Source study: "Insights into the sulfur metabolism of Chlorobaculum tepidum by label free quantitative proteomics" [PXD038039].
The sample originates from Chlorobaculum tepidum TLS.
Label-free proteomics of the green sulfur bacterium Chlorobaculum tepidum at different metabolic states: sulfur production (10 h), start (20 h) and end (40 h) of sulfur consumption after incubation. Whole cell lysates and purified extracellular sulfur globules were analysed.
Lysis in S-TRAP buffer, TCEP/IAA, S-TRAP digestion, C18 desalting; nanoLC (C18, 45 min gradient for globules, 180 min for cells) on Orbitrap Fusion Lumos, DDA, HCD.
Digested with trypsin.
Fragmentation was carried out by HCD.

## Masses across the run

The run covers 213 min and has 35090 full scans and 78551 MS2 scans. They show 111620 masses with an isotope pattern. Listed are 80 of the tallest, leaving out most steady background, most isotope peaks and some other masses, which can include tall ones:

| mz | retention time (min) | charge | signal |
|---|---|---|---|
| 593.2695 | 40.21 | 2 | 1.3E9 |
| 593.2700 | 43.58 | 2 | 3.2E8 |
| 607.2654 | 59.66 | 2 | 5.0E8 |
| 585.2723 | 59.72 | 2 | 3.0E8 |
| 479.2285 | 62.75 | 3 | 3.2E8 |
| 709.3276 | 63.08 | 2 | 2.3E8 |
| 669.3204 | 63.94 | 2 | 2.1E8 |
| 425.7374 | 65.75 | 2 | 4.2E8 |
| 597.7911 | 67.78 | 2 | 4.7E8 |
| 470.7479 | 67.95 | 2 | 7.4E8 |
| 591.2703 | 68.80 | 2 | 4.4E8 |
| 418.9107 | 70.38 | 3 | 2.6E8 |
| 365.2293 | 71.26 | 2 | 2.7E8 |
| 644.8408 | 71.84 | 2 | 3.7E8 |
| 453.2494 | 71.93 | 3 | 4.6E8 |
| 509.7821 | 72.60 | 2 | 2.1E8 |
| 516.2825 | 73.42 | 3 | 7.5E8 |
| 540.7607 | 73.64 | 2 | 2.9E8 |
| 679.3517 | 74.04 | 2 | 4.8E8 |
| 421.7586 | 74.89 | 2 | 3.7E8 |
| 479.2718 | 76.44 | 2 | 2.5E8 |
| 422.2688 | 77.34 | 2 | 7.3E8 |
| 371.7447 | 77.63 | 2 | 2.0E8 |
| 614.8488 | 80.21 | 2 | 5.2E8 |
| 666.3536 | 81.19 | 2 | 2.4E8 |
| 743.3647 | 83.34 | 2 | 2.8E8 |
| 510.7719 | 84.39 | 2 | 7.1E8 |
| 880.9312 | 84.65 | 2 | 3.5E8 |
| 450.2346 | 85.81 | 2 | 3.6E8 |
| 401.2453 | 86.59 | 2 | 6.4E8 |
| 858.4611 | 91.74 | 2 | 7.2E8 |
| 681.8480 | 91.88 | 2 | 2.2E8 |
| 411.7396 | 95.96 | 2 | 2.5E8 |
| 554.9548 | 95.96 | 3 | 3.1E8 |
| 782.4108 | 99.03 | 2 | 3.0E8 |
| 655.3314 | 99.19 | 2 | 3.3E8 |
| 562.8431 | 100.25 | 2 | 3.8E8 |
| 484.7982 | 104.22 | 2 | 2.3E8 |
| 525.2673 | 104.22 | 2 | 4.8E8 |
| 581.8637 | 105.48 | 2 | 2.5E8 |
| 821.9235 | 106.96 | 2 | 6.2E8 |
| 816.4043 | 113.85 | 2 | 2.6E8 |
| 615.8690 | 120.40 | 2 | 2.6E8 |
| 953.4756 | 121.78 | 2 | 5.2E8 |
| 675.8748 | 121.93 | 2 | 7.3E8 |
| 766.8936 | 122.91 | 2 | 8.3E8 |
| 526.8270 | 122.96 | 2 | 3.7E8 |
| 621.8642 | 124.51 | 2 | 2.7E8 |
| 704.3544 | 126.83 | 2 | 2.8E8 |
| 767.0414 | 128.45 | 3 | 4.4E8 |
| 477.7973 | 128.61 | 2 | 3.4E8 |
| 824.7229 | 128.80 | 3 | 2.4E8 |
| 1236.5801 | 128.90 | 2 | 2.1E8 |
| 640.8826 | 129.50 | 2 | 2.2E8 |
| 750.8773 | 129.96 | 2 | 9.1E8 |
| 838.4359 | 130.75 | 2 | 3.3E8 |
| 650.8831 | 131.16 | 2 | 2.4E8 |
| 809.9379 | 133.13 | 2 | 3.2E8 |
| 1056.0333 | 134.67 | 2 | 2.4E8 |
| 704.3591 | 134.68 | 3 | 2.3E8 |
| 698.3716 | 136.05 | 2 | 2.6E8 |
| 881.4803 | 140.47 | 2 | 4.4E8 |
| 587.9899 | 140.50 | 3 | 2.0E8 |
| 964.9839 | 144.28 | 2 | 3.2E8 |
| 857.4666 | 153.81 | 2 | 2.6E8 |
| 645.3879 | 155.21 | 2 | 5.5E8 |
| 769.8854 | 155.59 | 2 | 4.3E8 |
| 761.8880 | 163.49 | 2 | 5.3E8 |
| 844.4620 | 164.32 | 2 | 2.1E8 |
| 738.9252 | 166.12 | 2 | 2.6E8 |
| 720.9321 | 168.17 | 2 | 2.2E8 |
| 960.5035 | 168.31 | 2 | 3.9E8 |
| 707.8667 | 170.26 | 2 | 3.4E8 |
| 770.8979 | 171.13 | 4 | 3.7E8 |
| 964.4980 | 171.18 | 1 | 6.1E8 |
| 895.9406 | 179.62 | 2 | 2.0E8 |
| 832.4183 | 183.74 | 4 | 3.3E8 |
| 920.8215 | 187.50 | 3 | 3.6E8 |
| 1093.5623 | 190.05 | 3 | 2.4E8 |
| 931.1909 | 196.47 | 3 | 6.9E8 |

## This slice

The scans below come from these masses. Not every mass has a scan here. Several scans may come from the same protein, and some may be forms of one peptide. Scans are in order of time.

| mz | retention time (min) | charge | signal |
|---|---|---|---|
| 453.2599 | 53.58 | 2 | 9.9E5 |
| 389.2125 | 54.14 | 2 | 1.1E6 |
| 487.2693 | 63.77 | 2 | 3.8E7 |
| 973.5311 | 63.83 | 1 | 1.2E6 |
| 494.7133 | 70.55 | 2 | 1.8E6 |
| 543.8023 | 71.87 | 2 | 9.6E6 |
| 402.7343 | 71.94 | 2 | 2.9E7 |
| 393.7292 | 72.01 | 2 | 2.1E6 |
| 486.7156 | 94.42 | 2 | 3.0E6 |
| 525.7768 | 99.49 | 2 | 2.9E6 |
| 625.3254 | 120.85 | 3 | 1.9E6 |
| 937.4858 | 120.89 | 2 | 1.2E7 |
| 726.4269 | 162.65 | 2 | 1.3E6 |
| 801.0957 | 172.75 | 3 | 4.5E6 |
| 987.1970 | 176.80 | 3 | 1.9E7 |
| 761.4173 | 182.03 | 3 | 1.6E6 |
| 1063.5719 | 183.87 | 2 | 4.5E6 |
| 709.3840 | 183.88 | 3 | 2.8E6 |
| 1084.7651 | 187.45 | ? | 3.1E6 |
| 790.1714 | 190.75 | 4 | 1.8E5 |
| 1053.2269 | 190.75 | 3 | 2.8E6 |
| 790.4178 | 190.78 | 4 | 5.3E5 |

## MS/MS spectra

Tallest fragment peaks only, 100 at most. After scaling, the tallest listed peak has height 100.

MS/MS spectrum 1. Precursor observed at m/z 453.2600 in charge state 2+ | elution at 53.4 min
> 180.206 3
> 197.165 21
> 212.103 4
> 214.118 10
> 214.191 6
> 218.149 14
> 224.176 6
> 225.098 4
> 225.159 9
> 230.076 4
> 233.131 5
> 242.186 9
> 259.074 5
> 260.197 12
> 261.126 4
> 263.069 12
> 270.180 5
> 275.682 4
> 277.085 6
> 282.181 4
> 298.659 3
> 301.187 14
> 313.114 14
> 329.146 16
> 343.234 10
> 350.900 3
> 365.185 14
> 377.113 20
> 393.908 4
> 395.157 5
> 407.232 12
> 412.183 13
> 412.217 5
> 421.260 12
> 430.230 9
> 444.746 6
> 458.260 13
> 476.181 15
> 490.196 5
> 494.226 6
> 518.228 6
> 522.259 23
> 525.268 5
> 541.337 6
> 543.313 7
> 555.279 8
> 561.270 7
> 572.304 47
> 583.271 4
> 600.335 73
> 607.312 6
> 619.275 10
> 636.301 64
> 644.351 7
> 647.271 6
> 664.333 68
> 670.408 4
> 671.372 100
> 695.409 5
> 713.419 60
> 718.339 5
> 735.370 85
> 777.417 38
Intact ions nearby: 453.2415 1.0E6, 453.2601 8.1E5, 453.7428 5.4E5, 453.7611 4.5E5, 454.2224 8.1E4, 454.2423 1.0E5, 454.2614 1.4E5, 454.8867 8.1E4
Interpreted peaks:
m/z 218.149: y2
m/z 365.185: y3
m/z 494.226: y4
m/z 607.312: y5
m/z 664.333: y6
m/z 777.417: y7
m/z 242.186: b2
m/z 541.337: b5
m/z 301.187: y3-64
m/z 430.230: y4-64
m/z 543.313: y5-64
m/z 600.335: y6-64
m/z 713.419: y7-64
m/z 224.176: b2-18
m/z 225.159: b2-17
m/z 282.181: b3-17
m/z 695.409: b7-64
m/z 214.191: a2
m/z 421.260: p-64^2
m/z 444.746: p-17^2
First choice: KLGLEM[Oxidation]AK (0.99)
Source protein: Carbamoyl-phosphate synthase, medium subunit (carB1, Q8KBW0)
Another precursor seems to contribute: AVVNDM[Oxidation]IK (2+, m/z 453.24): y2 260.197, b3 270.180, y3 407.232, y4 522.259, y5 636.301, y6 735.370

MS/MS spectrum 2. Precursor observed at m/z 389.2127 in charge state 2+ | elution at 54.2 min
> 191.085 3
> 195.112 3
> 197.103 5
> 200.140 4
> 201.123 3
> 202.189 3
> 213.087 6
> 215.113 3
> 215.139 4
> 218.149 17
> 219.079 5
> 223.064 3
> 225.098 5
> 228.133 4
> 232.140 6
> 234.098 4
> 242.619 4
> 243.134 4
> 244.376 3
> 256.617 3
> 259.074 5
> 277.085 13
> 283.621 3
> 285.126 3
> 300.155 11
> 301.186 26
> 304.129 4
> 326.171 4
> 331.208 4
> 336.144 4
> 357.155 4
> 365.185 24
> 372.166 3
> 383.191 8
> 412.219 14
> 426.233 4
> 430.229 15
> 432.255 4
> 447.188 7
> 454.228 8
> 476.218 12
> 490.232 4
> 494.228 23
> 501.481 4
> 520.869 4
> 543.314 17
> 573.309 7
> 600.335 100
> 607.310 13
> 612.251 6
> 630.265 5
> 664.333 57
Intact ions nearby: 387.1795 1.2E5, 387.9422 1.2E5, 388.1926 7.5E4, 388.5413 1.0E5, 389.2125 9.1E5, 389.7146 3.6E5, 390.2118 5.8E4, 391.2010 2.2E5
Relative to scan 1, the neutral mass is about 128.09 Da lighter. The peaks in common include scan 1's y2, y3, y4, y5 and y6.
Interpreted peaks:
m/z 218.149: y2
m/z 365.185: y3
m/z 494.228: y4
m/z 607.310: y5
m/z 664.333: y6
m/z 200.140: y2-18
m/z 201.123: y2-17
m/z 301.186: y3-64
m/z 430.229: y4-64
m/z 476.218: y4-18
m/z 543.314: y5-64
m/z 600.335: y6-64
m/z 300.155: int. GLE
m/z 447.188: int. GLEM[Oxidation]
First choice: LGLEM[Oxidation]AK (0.99)
Source protein: Carbamoyl-phosphate synthase, medium subunit (carB1, Q8KBW0)

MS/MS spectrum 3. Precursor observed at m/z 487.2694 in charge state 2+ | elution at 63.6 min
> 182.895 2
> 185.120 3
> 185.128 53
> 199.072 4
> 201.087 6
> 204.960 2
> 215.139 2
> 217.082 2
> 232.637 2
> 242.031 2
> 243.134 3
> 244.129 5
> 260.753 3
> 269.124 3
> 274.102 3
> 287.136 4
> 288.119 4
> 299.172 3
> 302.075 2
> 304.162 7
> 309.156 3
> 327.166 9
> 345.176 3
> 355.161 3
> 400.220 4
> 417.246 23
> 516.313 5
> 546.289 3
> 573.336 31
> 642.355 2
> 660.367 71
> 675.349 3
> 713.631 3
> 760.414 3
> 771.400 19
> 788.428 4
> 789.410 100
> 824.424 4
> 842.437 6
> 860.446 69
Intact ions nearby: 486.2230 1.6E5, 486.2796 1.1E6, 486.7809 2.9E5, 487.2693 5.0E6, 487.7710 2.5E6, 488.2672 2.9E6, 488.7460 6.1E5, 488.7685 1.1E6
Interpreted peaks:
m/z 304.162: y2
m/z 417.246: y3
m/z 516.313: y4
m/z 573.336: y5
m/z 660.367: y6
m/z 789.410: y7
m/z 860.446: y8
m/z 185.128: b2
m/z 287.136: y2-17
m/z 400.220: y3-17
m/z 642.355: y6-18
m/z 771.400: y7-18
m/z 842.437: y8-18
m/z 199.072: int. ES-18
m/z 201.087: int. AE
m/z 215.139: int. LE-28
m/z 217.082: int. ES
m/z 243.134: int. LE
m/z 244.129: int. SGV
m/z 274.102: int. ESG
m/z 288.119: int. AES
First choice: LAESGVLER (0.99)
Source protein: Carbamoyl-phosphate synthase, medium subunit (carB1, Q8KBW0)

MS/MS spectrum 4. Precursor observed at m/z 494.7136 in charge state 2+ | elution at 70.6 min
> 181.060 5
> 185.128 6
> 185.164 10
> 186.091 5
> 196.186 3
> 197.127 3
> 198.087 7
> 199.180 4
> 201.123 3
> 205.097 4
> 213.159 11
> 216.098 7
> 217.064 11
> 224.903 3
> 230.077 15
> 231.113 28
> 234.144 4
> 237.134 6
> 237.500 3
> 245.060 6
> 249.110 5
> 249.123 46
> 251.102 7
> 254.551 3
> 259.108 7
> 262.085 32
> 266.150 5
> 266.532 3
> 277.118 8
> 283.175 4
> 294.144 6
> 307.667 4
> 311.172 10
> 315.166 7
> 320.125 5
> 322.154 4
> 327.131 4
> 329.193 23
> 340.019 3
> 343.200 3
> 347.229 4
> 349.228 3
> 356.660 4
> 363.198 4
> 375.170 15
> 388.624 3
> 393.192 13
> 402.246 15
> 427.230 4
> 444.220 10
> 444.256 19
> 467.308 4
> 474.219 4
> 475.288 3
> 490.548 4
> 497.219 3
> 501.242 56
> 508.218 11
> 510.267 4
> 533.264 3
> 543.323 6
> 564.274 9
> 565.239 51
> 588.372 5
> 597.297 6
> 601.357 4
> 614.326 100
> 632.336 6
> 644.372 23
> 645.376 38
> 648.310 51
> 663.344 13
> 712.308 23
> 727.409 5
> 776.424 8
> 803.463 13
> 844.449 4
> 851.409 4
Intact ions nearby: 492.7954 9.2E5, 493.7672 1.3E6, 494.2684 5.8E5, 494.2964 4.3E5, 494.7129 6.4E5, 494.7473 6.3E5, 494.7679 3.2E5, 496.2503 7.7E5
Interpreted peaks:
m/z 322.154: y2
m/z 393.192: y3
m/z 508.218: y4
m/z 565.239: y5
m/z 712.308: y6
m/z 356.660: y6^2
m/z 277.118: b2
m/z 329.193: y3-64
m/z 444.220: y4-64
m/z 501.242: y5-64
m/z 648.310: y6-64
m/z 259.108: b2-18
m/z 249.123: a2
First choice: EFFGDAM[Oxidation]R (0.99)
Source protein: Carbamoyl-phosphate synthase, medium subunit (carB1, Q8KBW0)
Another precursor seems to contribute: M[Oxidation]NIPDNLR (2+, m/z 494.75): b2 262.085, b3 375.170, y3 402.246, y5 614.326, y6 727.409

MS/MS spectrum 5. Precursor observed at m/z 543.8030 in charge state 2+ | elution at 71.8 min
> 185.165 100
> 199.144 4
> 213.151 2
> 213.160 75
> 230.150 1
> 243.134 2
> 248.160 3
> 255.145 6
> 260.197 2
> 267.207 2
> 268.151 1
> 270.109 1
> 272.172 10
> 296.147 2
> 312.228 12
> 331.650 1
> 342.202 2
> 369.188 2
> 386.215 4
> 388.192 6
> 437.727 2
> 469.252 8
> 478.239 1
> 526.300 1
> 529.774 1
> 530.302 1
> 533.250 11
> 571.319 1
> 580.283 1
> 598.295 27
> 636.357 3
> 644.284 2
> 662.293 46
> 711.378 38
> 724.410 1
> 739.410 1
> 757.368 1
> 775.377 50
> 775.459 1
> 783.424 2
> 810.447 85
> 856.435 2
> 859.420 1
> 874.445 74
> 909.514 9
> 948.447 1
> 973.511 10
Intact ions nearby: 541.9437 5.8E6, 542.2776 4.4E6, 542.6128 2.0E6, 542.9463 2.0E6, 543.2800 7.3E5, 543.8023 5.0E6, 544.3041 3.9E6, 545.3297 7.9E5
Interpreted peaks:
m/z 272.172: y2
m/z 386.215: y3
m/z 533.250: y4
m/z 662.293: y5
m/z 331.650: y5^2
m/z 775.377: y6
m/z 388.192: y6^2
m/z 874.445: y7
m/z 437.727: y7^2
m/z 973.511: y8
m/z 213.160: b2
m/z 312.228: b3
m/z 255.145: y2-17
m/z 369.188: y3-17
m/z 469.252: y4-64
m/z 598.295: y5-64
m/z 644.284: y5-18
m/z 711.378: y6-64
m/z 757.368: y6-18
m/z 810.447: y7-64
m/z 856.435: y7-18
m/z 909.514: y8-64
m/z 185.165: a2
m/z 199.144: int. VV
m/z 243.134: int. IE
m/z 342.202: int. VIE
First choice: IVVIEM[Oxidation]NPR (0.99)
Source protein: Carbamoyl-phosphate synthase, medium subunit (carB1, Q8KBW0)

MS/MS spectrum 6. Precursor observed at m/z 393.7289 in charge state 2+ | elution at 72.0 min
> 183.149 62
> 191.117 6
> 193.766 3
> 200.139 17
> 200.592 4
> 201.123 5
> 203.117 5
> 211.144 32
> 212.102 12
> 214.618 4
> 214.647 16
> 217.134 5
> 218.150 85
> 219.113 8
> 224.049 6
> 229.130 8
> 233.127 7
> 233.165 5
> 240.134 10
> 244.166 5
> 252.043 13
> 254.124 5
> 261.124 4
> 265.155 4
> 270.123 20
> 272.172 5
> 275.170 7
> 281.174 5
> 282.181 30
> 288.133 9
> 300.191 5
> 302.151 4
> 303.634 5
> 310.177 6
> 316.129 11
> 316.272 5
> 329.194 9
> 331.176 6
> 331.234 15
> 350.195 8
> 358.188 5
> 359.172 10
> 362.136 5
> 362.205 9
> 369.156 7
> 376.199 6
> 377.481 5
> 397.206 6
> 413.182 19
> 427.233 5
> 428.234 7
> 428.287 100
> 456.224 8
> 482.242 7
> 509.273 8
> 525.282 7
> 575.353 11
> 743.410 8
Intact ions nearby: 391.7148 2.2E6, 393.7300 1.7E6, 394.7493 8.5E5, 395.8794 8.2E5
Interpreted peaks:
m/z 218.150: y2
m/z 331.234: y3
m/z 428.287: y4
m/z 214.647: y4^2
m/z 575.353: y5
m/z 212.102: b3
m/z 359.172: b4
m/z 456.224: b5
m/z 200.139: y2-18
m/z 201.123: y2-17
m/z 331.176: a4
m/z 270.123: int. T[Dehydrated]GF-18
m/z 282.181: int. PIA
m/z 288.133: int. T[Dehydrated]GF
m/z 302.151: int. GFP
First choice: AT[Dehydrated]GFPIAK (0.85)
Source protein: Carbamoyl-phosphate synthase, medium subunit (carB1, Q8KBW0)

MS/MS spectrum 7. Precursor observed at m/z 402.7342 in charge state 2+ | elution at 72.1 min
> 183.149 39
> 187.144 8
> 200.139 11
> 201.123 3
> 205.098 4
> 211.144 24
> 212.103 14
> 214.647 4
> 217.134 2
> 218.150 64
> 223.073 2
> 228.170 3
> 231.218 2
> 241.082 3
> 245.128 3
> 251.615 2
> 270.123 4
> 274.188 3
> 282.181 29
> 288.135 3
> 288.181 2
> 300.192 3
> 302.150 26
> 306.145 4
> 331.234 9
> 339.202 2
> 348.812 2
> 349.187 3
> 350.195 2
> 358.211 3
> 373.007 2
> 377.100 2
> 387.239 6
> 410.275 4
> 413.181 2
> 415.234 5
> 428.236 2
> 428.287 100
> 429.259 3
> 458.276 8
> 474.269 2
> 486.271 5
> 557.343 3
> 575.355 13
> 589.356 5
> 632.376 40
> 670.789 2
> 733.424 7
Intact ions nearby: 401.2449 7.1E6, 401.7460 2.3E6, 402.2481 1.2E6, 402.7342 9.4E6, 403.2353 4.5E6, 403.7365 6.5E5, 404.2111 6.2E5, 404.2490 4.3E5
Against scan 6, this peptide measures about 18.01 Da heavier. Shared peaks include scan 6's y2, y3, y4, y4^2 and y5.
Interpreted peaks:
m/z 218.150: y2
m/z 331.234: y3
m/z 428.287: y4
m/z 214.647: y4^2
m/z 575.355: y5
m/z 288.181: y5^2
m/z 632.376: y6
m/z 733.424: y7
m/z 200.139: y2-18
m/z 201.123: y2-17
m/z 410.275: y4-18
m/z 358.211: y7-18^2
m/z 212.103: b3-18
m/z 183.149: int. PI-28
m/z 205.098: int. GF
m/z 211.144: int. PI
m/z 217.134: int. FP-28
m/z 245.128: int. FP
m/z 282.181: int. PIA
m/z 288.135: int. TGF-18
m/z 302.150: int. GFP
m/z 306.145: int. TGF
m/z 415.234: int. GFPI
First choice: ATGFPIAK (0.99)
Source protein: Carbamoyl-phosphate synthase, medium subunit (carB1, Q8KBW0)

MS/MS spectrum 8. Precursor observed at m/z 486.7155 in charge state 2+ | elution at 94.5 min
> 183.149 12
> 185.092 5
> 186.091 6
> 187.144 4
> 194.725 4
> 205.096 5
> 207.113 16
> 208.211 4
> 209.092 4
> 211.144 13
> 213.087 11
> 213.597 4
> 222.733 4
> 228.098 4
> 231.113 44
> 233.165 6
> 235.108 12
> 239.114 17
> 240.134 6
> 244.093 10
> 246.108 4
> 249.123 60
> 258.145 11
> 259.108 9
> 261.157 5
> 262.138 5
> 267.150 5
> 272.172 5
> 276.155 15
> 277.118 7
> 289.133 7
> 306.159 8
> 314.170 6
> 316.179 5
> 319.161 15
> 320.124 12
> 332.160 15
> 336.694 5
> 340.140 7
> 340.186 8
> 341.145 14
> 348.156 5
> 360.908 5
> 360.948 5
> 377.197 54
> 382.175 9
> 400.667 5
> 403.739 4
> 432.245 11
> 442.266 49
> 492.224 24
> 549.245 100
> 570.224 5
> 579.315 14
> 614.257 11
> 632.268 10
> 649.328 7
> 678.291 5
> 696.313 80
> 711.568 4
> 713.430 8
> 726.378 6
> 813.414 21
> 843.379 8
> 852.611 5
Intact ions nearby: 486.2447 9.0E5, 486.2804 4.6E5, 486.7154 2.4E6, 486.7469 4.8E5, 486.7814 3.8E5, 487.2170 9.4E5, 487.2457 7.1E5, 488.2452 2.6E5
Against scan 4, the neutral mass is about 16.00 Da lighter. Shared peaks include scan 4's b2. Shifted by that mass: that scan's y2 to 306.159, y3 to 377.197, y4 to 492.224, y5 to 549.245, y6 to 696.313.
Interpreted peaks:
m/z 306.159: y2
m/z 377.197: y3
m/z 492.224: y4
m/z 549.245: y5
m/z 696.313: y6
m/z 843.379: y7
m/z 277.118: b2
m/z 289.133: y2-17
m/z 259.108: b2-18
m/z 249.123: a2
m/z 205.096: int. FG
m/z 244.093: int. GDA
m/z 320.124: int. FGD
First choice: EFFGDAMR (0.99)
Source protein: Carbamoyl-phosphate synthase, medium subunit (carB1, Q8KBW0)
Another precursor seems to contribute: SASFFIGDK (2+, m/z 486.25): b3 246.108, y2 262.138, y3 319.161, y4 432.245, y5 579.315, y6 726.378, y7 813.414

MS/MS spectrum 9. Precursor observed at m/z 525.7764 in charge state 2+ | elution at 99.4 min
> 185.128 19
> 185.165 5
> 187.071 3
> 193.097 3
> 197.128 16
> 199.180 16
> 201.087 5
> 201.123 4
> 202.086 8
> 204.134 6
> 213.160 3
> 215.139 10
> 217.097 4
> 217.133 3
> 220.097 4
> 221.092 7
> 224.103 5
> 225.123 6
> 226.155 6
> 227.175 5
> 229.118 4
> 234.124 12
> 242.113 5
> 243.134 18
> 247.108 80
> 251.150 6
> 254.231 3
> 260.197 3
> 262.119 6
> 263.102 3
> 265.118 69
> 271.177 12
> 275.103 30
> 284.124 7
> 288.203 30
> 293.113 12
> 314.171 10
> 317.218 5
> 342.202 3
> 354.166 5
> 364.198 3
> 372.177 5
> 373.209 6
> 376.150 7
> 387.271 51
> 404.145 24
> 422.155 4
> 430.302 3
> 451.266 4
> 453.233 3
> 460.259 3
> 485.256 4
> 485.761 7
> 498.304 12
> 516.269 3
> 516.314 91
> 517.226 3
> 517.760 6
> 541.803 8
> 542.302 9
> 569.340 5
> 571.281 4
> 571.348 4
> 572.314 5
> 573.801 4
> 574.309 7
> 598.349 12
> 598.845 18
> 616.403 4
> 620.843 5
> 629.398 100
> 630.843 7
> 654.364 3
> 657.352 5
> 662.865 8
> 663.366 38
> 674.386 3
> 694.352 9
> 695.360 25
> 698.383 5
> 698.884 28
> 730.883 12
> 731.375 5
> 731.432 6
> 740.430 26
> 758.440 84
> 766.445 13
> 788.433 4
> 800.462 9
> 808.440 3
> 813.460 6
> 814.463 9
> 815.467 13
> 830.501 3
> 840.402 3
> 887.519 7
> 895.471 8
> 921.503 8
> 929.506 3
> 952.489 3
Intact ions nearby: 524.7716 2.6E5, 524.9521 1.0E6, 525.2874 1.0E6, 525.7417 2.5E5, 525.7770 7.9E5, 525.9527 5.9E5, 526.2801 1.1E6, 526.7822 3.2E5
Interpreted peaks:
m/z 288.203: y2
m/z 387.271: y3
m/z 516.314: y4
m/z 629.398: y5
m/z 758.440: y6
m/z 921.503: y7
m/z 293.113: b2
m/z 422.155: b3
m/z 271.177: y2-17
m/z 498.304: y4-18
m/z 740.430: y6-18
m/z 275.103: b2-18
m/z 404.145: b3-18
m/z 517.226: b4-18
m/z 265.118: a2
m/z 185.165: int. VI-28
m/z 201.123: int. EV-28
m/z 213.160: int. VI
m/z 215.139: int. EL-28
m/z 225.123: int. EL-18
m/z 229.118: int. EV
m/z 243.134: int. EL
m/z 342.202: int. LEV
m/z 354.166: int. ELE-18
m/z 372.177: int. ELE
First choice: EYELEVIR (0.99)
Source protein: Carbamoyl-phosphate synthase, medium subunit (carB1, Q8KBW0)
Another precursor seems to contribute: YGVDSVIIGK (2+, m/z 525.80): y2 204.134, b2 221.092, y3 317.218, y4 430.302, y6 616.403, y7 731.432, y8 830.501, y9 887.519

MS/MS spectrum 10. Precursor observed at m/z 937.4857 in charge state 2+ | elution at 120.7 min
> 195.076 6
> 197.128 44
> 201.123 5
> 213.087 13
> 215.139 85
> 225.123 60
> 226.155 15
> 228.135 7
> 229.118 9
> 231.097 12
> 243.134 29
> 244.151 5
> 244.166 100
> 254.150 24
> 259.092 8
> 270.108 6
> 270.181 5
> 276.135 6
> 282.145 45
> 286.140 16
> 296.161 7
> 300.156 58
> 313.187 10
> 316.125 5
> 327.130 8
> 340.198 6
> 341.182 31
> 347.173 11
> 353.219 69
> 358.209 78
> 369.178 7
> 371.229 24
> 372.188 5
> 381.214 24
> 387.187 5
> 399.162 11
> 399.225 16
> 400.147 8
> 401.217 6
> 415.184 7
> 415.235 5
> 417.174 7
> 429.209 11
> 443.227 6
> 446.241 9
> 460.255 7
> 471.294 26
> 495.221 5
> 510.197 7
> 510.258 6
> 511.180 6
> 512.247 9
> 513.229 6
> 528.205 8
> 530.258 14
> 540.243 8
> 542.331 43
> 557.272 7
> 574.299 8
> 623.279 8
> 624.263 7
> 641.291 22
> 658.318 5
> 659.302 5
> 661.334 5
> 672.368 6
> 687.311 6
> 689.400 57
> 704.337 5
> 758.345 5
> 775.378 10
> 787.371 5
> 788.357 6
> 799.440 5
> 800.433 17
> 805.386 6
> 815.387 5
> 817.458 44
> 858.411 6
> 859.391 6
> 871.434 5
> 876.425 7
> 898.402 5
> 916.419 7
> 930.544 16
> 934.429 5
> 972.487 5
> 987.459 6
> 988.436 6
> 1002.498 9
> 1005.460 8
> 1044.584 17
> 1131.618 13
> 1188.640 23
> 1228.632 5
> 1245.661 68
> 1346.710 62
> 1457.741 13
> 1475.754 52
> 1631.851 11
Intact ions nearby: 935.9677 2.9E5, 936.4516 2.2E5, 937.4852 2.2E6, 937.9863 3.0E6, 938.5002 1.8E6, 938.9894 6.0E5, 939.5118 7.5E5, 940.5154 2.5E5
Interpreted peaks:
m/z 244.166: y2
m/z 358.209: y3
m/z 471.294: y4
m/z 542.331: y5
m/z 689.400: y6
m/z 817.458: y7
m/z 930.544: y8
m/z 1044.584: y9
m/z 1131.618: y10
m/z 1188.640: y11
m/z 1245.661: y12
m/z 1346.710: y13
m/z 1475.754: y14
m/z 1631.851: y16
m/z 243.134: b2
m/z 300.156: b3
m/z 399.225: b4
m/z 226.155: y2-18
m/z 340.198: y3-18
m/z 341.182: y3-17
m/z 672.368: y6-17
m/z 800.433: y7-17
m/z 1228.632: y12-17
m/z 1457.741: y14-18
m/z 225.123: b2-18
m/z 282.145: b3-18
m/z 381.214: b4-18
m/z 510.258: b5-18
m/z 215.139: a2
m/z 371.229: a4
m/z 201.123: int. VE-28
m/z 213.087: int. ET-18
m/z 228.135: int. NI
m/z 229.118: int. VE
m/z 231.097: int. ET
m/z 270.181: int. IGV
m/z 276.135: int. QF
m/z 286.140: int. GVE
m/z 316.125: int. GGSN
m/z 347.173: int. QFA
m/z 372.188: int. GSNI
m/z 387.187: int. GVET
m/z 443.227: int. SNIQ
m/z 446.241: int. FAIN
m/z 460.255: int. IQFA
First choice: EIGVETGGSNIQFAINPK (0.99)
Source protein: Carbamoyl-phosphate synthase, medium subunit (carB1, Q8KBW0)

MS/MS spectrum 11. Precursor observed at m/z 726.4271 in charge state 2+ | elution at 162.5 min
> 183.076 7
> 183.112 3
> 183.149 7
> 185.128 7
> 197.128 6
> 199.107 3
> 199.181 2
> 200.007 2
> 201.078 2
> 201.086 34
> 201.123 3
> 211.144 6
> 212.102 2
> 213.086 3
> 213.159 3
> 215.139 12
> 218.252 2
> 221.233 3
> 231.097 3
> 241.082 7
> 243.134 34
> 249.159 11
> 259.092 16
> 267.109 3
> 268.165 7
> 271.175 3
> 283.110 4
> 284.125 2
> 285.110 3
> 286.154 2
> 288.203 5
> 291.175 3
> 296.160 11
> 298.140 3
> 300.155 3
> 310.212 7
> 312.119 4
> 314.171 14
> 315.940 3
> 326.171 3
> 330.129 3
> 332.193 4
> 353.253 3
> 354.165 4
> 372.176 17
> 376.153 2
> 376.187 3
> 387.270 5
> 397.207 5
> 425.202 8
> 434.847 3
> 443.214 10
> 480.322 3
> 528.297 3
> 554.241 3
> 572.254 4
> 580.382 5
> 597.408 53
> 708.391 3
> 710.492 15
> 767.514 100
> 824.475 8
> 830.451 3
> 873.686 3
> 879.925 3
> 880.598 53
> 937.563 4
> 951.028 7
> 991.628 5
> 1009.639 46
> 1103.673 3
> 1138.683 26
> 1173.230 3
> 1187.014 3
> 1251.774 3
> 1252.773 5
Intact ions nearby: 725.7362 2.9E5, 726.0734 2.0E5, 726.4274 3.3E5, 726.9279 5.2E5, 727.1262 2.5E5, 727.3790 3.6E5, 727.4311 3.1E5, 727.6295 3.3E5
Interpreted peaks:
m/z 288.203: y2
m/z 387.270: y3
m/z 597.408: y5
m/z 710.492: y6
m/z 767.514: y7
m/z 880.598: y8
m/z 1009.639: y9
m/z 1138.683: y10
m/z 1251.774: y11
m/z 201.086: b2
m/z 314.171: b3
m/z 443.214: b4
m/z 572.254: b5
m/z 271.175: y2-17
m/z 580.382: y5-17
m/z 991.628: y9-18
m/z 183.076: b2-18
m/z 296.160: b3-18
m/z 425.202: b4-18
m/z 554.241: b5-18
m/z 183.149: int. LP-28
m/z 185.128: int. AL
m/z 211.144: int. LP
m/z 213.159: int. IV
m/z 215.139: int. LE-28
m/z 231.097: int. EE-28
m/z 241.082: int. EE-18
m/z 243.134: int. LE
m/z 259.092: int. EE
m/z 268.165: int. GLP
m/z 300.155: int. EIG
m/z 310.212: int. PIV
m/z 354.165: int. LEE-18
m/z 372.176: int. LEE
m/z 1252.773: y11+i
First choice: EALEEIGLPIVIR (0.99)
Source protein: Carbamoyl-phosphate synthase, medium subunit (carB1, Q8KBW0)

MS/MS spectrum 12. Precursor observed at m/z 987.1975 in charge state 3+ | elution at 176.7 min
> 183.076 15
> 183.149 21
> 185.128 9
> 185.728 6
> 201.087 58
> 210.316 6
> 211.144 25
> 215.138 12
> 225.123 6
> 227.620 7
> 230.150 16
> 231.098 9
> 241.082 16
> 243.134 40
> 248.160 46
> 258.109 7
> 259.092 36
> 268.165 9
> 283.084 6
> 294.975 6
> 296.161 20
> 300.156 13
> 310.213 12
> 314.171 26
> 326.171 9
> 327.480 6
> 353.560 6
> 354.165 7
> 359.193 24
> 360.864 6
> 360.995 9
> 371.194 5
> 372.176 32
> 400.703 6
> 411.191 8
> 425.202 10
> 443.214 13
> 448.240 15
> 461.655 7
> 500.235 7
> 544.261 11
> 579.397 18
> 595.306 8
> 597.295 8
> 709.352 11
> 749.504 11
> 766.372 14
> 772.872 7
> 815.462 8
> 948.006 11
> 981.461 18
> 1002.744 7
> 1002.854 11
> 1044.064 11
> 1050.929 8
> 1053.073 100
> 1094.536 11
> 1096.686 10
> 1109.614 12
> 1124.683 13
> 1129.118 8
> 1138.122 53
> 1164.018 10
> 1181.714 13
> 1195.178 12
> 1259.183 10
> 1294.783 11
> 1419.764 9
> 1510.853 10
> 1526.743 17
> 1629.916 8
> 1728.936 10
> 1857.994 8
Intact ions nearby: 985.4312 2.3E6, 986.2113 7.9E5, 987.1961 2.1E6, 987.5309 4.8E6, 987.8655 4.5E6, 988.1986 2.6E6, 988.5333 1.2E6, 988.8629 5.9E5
Against scan 11, this peptide measures about 1507.73 Da heavier. Recurring here: scan 11's b2, b3 and b4.
Interpreted peaks:
m/z 248.160: y2
m/z 448.240: y4
m/z 595.306: y5
m/z 709.352: y7
m/z 766.372: y8
m/z 981.461: y11
m/z 1526.743: y16
m/z 948.006: y19^2
m/z 1053.073: y21^2
m/z 1109.614: y22^2
m/z 1138.122: y23^2
m/z 1259.183: y25^2
m/z 201.087: b2
m/z 314.171: b3
m/z 443.214: b4
m/z 230.150: y2-18
m/z 359.193: y3-18
m/z 1044.064: y21-18^2
m/z 1129.118: y23-18^2
m/z 183.076: b2-18
m/z 296.161: b3-18
m/z 425.202: b4-18
m/z 183.149: int. LP-28
m/z 185.128: int. AL
m/z 211.144: int. LP
m/z 215.138: int. TL
m/z 225.123: int. LE-18
m/z 231.098: int. ET
m/z 241.082: int. EE-18
m/z 243.134: int. LE
m/z 259.092: int. EE
m/z 268.165: int. GLP
m/z 300.156: int. EIG
m/z 310.213: int. PIV
m/z 354.165: int. LEE-18
m/z 372.176: int. LEE
m/z 579.397: int. PIVIR
First choice: EALEEIGLPIVIRPSFTLGGTGGGFAETK (0.99)
Source protein: Carbamoyl-phosphate synthase, medium subunit (carB1, Q8KBW0)

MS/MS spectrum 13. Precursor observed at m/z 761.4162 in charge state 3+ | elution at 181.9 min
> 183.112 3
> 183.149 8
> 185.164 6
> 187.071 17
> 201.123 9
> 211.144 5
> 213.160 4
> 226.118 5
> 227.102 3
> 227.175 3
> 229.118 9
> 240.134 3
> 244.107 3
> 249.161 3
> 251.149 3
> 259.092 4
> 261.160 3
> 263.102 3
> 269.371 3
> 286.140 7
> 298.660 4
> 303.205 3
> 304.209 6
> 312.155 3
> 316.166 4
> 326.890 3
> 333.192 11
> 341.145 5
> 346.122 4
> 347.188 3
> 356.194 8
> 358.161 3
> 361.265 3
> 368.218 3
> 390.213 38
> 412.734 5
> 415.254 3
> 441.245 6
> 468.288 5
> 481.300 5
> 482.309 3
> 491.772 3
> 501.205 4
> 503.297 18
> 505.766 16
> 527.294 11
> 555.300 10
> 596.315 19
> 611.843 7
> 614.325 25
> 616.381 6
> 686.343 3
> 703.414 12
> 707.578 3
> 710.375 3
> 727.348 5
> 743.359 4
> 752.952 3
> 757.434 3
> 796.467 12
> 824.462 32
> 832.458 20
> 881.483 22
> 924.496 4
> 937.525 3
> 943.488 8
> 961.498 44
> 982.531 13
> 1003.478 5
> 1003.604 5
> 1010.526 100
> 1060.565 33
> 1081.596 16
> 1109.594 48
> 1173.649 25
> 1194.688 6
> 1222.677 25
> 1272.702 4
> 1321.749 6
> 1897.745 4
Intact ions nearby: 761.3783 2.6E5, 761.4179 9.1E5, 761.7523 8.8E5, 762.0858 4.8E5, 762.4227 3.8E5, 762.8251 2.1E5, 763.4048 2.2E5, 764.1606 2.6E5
Interpreted peaks:
m/z 333.192: y2
m/z 390.213: y3
m/z 503.297: y4
m/z 616.381: y5
m/z 703.414: y6
m/z 832.458: y7
m/z 961.498: y8
m/z 1060.565: y9
m/z 1173.649: y10
m/z 527.294: b5
m/z 614.325: b6
m/z 356.194: b7^2
m/z 824.462: b8
m/z 412.734: b8^2
m/z 881.483: b9
m/z 441.245: b9^2
m/z 1010.526: b10
m/z 505.766: b10^2
m/z 1109.594: b11
m/z 555.300: b11^2
m/z 1222.677: b12
m/z 611.843: b12^2
m/z 1321.749: b13
m/z 316.166: y2-17
m/z 943.488: y8-18
m/z 596.315: b6-18
m/z 298.660: b6-18^2
m/z 347.188: b7-18^2
m/z 796.467: a8
m/z 982.531: a10
m/z 1081.596: a11
m/z 1194.688: a12
m/z 183.112: int. SL-18
m/z 183.149: int. PI-28
m/z 185.164: int. VL-28
m/z 187.071: int. GE
m/z 201.123: int. SL
m/z 211.144: int. PI
m/z 213.160: int. VL
m/z 227.175: int. LI
m/z 229.118: int. EV
m/z 244.107: int. GW
m/z 259.092: int. EE
m/z 286.140: int. GEV
m/z 346.122: int. EES
m/z 358.161: int. VEE
First choice: RGLAESPIGEVLVEESLIGWK (0.99)
Source protein: Carbamoyl-phosphate synthase, medium subunit (carB1, Q8KBW0)

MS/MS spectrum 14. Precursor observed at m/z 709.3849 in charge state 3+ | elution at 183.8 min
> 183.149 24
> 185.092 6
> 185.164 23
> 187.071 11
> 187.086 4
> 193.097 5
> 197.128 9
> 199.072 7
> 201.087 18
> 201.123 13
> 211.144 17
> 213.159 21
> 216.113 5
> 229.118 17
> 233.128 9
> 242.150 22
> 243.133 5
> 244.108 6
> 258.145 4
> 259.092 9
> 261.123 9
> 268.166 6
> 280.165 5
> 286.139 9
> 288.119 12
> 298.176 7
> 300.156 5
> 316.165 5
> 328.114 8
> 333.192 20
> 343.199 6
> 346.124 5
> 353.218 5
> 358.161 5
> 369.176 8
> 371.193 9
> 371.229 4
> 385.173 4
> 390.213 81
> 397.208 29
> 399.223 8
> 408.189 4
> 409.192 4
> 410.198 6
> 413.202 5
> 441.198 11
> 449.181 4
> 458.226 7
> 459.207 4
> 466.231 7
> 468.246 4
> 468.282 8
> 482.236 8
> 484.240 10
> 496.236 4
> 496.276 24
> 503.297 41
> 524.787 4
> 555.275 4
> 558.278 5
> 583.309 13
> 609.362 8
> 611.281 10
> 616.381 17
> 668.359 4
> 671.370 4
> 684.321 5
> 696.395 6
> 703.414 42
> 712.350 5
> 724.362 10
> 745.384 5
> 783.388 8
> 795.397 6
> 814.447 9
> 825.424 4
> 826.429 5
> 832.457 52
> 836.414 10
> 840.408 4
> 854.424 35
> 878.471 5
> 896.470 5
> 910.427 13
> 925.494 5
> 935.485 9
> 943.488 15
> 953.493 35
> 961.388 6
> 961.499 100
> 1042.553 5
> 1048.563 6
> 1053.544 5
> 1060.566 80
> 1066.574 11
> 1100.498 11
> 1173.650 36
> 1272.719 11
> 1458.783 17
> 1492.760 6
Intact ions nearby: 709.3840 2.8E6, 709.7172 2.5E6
Relative to scan 13, the neutral mass is about 156.09 Da lighter. Shared peaks include that scan's y3, y4, y5, y6, y7, y8, y9 and y10. Moved by the same mass: scan 13's b5 to 371.193 (b4 here), b6 to 458.226 (b5 here), b8 to 668.359 (b7 here), b10 to 854.424 (b9 here), b11 to 953.493 (b10 here).
Interpreted peaks:
m/z 333.192: y2
m/z 390.213: y3
m/z 503.297: y4
m/z 616.381: y5
m/z 703.414: y6
m/z 832.457: y7
m/z 961.499: y8
m/z 1060.566: y9
m/z 1173.650: y10
m/z 1272.719: y11
m/z 1458.783: y13
m/z 878.471: y16^2
m/z 242.150: b3
m/z 371.193: b4
m/z 458.226: b5
m/z 555.275: b6
m/z 668.359: b7
m/z 854.424: b9
m/z 953.493: b10
m/z 1066.574: b11
m/z 316.165: y2-17
m/z 814.447: y7-18
m/z 943.488: y8-18
m/z 1042.553: y9-18
m/z 836.414: b9-18
m/z 935.485: b10-18
m/z 1048.563: b11-18
m/z 1492.760: b15-18
m/z 343.199: a4
m/z 826.429: a9
m/z 925.494: a10
m/z 183.149: int. PI-28
m/z 185.092: int. SP
m/z 185.164: int. VL-28
m/z 187.071: int. GE
m/z 201.087: int. AE
m/z 201.123: int. SL
m/z 211.144: int. PI
m/z 213.159: int. VL
m/z 216.113: int. GW-28
m/z 229.118: int. EV
m/z 244.108: int. GW
m/z 259.092: int. EE
m/z 268.166: int. PIG
m/z 280.165: int. SPI-18
m/z 286.139: int. GEV
m/z 288.119: int. AES
m/z 298.176: int. SPI
m/z 300.156: int. IGE
m/z 328.114: int. EES-18
m/z 346.124: int. EES
m/z 358.161: int. VEE
m/z 371.229: int. SLIG
m/z 385.173: int. AESP
m/z 397.208: int. PIGE
m/z 399.223: int. IGEV
m/z 459.207: int. EESL
m/z 496.276: int. PIGEV
m/z 609.362: int. PIGEVL
First choice: GLAESPIGEVLVEESLIGWK (0.99)
Source protein: Carbamoyl-phosphate synthase, medium subunit (carB1, Q8KBW0)

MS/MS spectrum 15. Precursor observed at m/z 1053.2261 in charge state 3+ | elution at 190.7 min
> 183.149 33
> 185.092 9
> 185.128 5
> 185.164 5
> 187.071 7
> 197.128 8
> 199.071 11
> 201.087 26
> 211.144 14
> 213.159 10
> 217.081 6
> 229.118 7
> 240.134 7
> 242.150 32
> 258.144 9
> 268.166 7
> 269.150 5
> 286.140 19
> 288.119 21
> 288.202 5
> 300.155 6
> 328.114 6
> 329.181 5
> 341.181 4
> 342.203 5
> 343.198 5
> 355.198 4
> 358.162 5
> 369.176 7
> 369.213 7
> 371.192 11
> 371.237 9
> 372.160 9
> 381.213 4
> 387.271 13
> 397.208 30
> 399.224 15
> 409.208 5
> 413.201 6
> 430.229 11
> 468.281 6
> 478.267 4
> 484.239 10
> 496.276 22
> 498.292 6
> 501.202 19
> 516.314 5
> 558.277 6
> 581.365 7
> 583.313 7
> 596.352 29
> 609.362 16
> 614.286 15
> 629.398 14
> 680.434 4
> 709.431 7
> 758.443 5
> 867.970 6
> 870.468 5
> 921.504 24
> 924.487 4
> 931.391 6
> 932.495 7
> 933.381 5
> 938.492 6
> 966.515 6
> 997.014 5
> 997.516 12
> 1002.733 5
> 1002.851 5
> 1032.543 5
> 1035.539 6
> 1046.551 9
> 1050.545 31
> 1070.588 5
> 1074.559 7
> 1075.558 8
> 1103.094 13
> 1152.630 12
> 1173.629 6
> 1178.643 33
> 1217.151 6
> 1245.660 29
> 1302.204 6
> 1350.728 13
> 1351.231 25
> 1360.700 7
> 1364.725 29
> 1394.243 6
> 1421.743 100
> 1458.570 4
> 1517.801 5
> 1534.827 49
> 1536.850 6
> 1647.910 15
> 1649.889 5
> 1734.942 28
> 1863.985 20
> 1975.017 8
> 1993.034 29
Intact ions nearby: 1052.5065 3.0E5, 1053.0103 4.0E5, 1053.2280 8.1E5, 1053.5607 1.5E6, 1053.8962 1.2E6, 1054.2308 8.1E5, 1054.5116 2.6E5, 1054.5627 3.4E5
Compared with scan 14, this peptide measures about 1031.52 Da heavier. Shared peaks include that scan's b3 and b4. Shifted by that mass: that scan's y2 to 1364.725 (y10 here), y3 to 1421.743 (y11 here), y4 to 1534.827 (y12 here), y5 to 1647.910 (y13 here), y6 to 1734.942 (y14 here).
Interpreted peaks:
m/z 288.202: y2
m/z 387.271: y3
m/z 516.314: y4
m/z 629.398: y5
m/z 758.443: y6
m/z 921.504: y7
m/z 1050.545: y8
m/z 1178.643: y9
m/z 1364.725: y10
m/z 1421.743: y11
m/z 1534.827: y12
m/z 1647.910: y13
m/z 1734.942: y14
m/z 867.970: y14^2
m/z 1863.985: y15
m/z 932.495: y15^2
m/z 1993.034: y16
m/z 997.014: y16^2
m/z 1046.551: y17^2
m/z 1103.094: y18^2
m/z 1152.630: y19^2
m/z 1217.151: y20^2
m/z 1245.660: y21^2
m/z 1302.204: y22^2
m/z 1350.728: y23^2
m/z 1394.243: y24^2
m/z 242.150: b3
m/z 371.192: b4
m/z 1032.543: y8-18
m/z 1517.801: y12-17
m/z 1975.017: y16-18
m/z 343.198: a4
m/z 183.149: int. PI-28
m/z 185.092: int. SP
m/z 185.128: int. LA
m/z 185.164: int. VL-28
m/z 187.071: int. GE
m/z 199.071: int. ES-18
m/z 201.087: int. AE
m/z 211.144: int. PI
m/z 213.159: int. VL
m/z 217.081: int. ES
m/z 229.118: int. EV
m/z 240.134: int. KE-18
m/z 258.144: int. KE
m/z 268.166: int. PIG
m/z 286.140: int. GEV
m/z 288.119: int. AES
m/z 300.155: int. IGE
m/z 342.203: int. EVL
m/z 355.198: int. SPIG
m/z 358.162: int. VEE
m/z 397.208: int. PIGE
m/z 399.224: int. IGEV
m/z 496.276: int. PIGEV
m/z 609.362: int. PIGEVL
m/z 1351.231: y23^2+i
First choice: GLAESPIGEVLVEESLIGWKEYELEVIR (0.99)
Source protein: Carbamoyl-phosphate synthase, medium subunit (carB1, Q8KBW0)

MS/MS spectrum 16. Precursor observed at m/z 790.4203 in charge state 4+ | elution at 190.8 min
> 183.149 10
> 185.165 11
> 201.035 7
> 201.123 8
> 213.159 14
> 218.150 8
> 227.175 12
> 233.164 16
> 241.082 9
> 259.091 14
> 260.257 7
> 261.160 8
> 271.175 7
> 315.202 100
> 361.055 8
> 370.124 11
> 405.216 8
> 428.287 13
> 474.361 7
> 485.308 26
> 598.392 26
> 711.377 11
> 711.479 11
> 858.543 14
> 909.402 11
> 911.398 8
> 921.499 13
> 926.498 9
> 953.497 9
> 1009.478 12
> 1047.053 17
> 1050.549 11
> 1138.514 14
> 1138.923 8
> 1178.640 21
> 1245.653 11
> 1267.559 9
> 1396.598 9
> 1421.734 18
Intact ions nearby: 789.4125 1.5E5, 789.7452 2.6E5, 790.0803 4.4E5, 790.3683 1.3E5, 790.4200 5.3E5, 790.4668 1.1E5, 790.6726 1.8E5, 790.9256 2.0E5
Interpreted peaks:
m/z 315.202: y5^2
m/z 921.499: y7
m/z 1050.549: y8
m/z 1178.640: y9
m/z 1421.734: y11
m/z 711.377: y11^2
m/z 1245.653: y21^2
m/z 953.497: b10
m/z 271.175: y2-17
First choice: GLAESPIGEVLVEESLIGWKEYELEVIR at M+1 (0.90)
Source protein: Carbamoyl-phosphate synthase, medium subunit (carB1, Q8KBW0)

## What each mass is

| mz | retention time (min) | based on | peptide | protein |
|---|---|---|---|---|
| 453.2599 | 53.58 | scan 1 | KLGLEM[Oxidation]AK | carB1 |
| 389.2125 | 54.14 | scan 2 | LGLEM[Oxidation]AK | carB1 |
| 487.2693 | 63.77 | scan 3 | LAESGVLER | carB1 |
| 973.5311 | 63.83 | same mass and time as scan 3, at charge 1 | LAESGVLER | carB1 |
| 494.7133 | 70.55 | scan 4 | EFFGDAM[Oxidation]R | carB1 |
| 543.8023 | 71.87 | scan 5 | IVVIEM[Oxidation]NPR | carB1 |
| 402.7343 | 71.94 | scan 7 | ATGFPIAK | carB1 |
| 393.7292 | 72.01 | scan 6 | AT[Dehydrated]GFPIAK | carB1 |
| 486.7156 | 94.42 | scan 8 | EFFGDAMR | carB1 |
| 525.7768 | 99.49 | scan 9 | EYELEVIR | carB1 |
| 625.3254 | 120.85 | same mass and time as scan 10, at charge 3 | EIGVETGGSNIQFAINPK | carB1 |
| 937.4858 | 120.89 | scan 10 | EIGVETGGSNIQFAINPK | carB1 |
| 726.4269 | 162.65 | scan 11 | EALEEIGLPIVIR | carB1 |
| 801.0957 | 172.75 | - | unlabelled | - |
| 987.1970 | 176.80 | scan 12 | EALEEIGLPIVIRPSFTLGGTGGGFAETK | carB1 |
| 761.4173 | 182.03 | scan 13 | RGLAESPIGEVLVEESLIGWK | carB1 |
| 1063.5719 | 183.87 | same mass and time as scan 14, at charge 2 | GLAESPIGEVLVEESLIGWK | carB1 |
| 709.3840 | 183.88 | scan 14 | GLAESPIGEVLVEESLIGWK | carB1 |
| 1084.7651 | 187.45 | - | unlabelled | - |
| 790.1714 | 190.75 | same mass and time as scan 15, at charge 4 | GLAESPIGEVLVEESLIGWKEYELEVIR | carB1 |
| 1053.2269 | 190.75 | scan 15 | GLAESPIGEVLVEESLIGWKEYELEVIR | carB1 |
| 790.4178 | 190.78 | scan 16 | GLAESPIGEVLVEESLIGWKEYELEVIR at M+1 | carB1 |

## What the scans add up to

- Scans 1, 2, 3, 4, 5, 6, 7, 8, 9, 10, 11, 12, 13, 14, 15 and 16: 13 peptides of Carbamoyl-phosphate synthase, medium subunit (carB1, Q8KBW0). These scans cover residues 102-110, 130-145, 157-185, 194-222, 274-291, 295-303 and 314-321 of its 494 residues.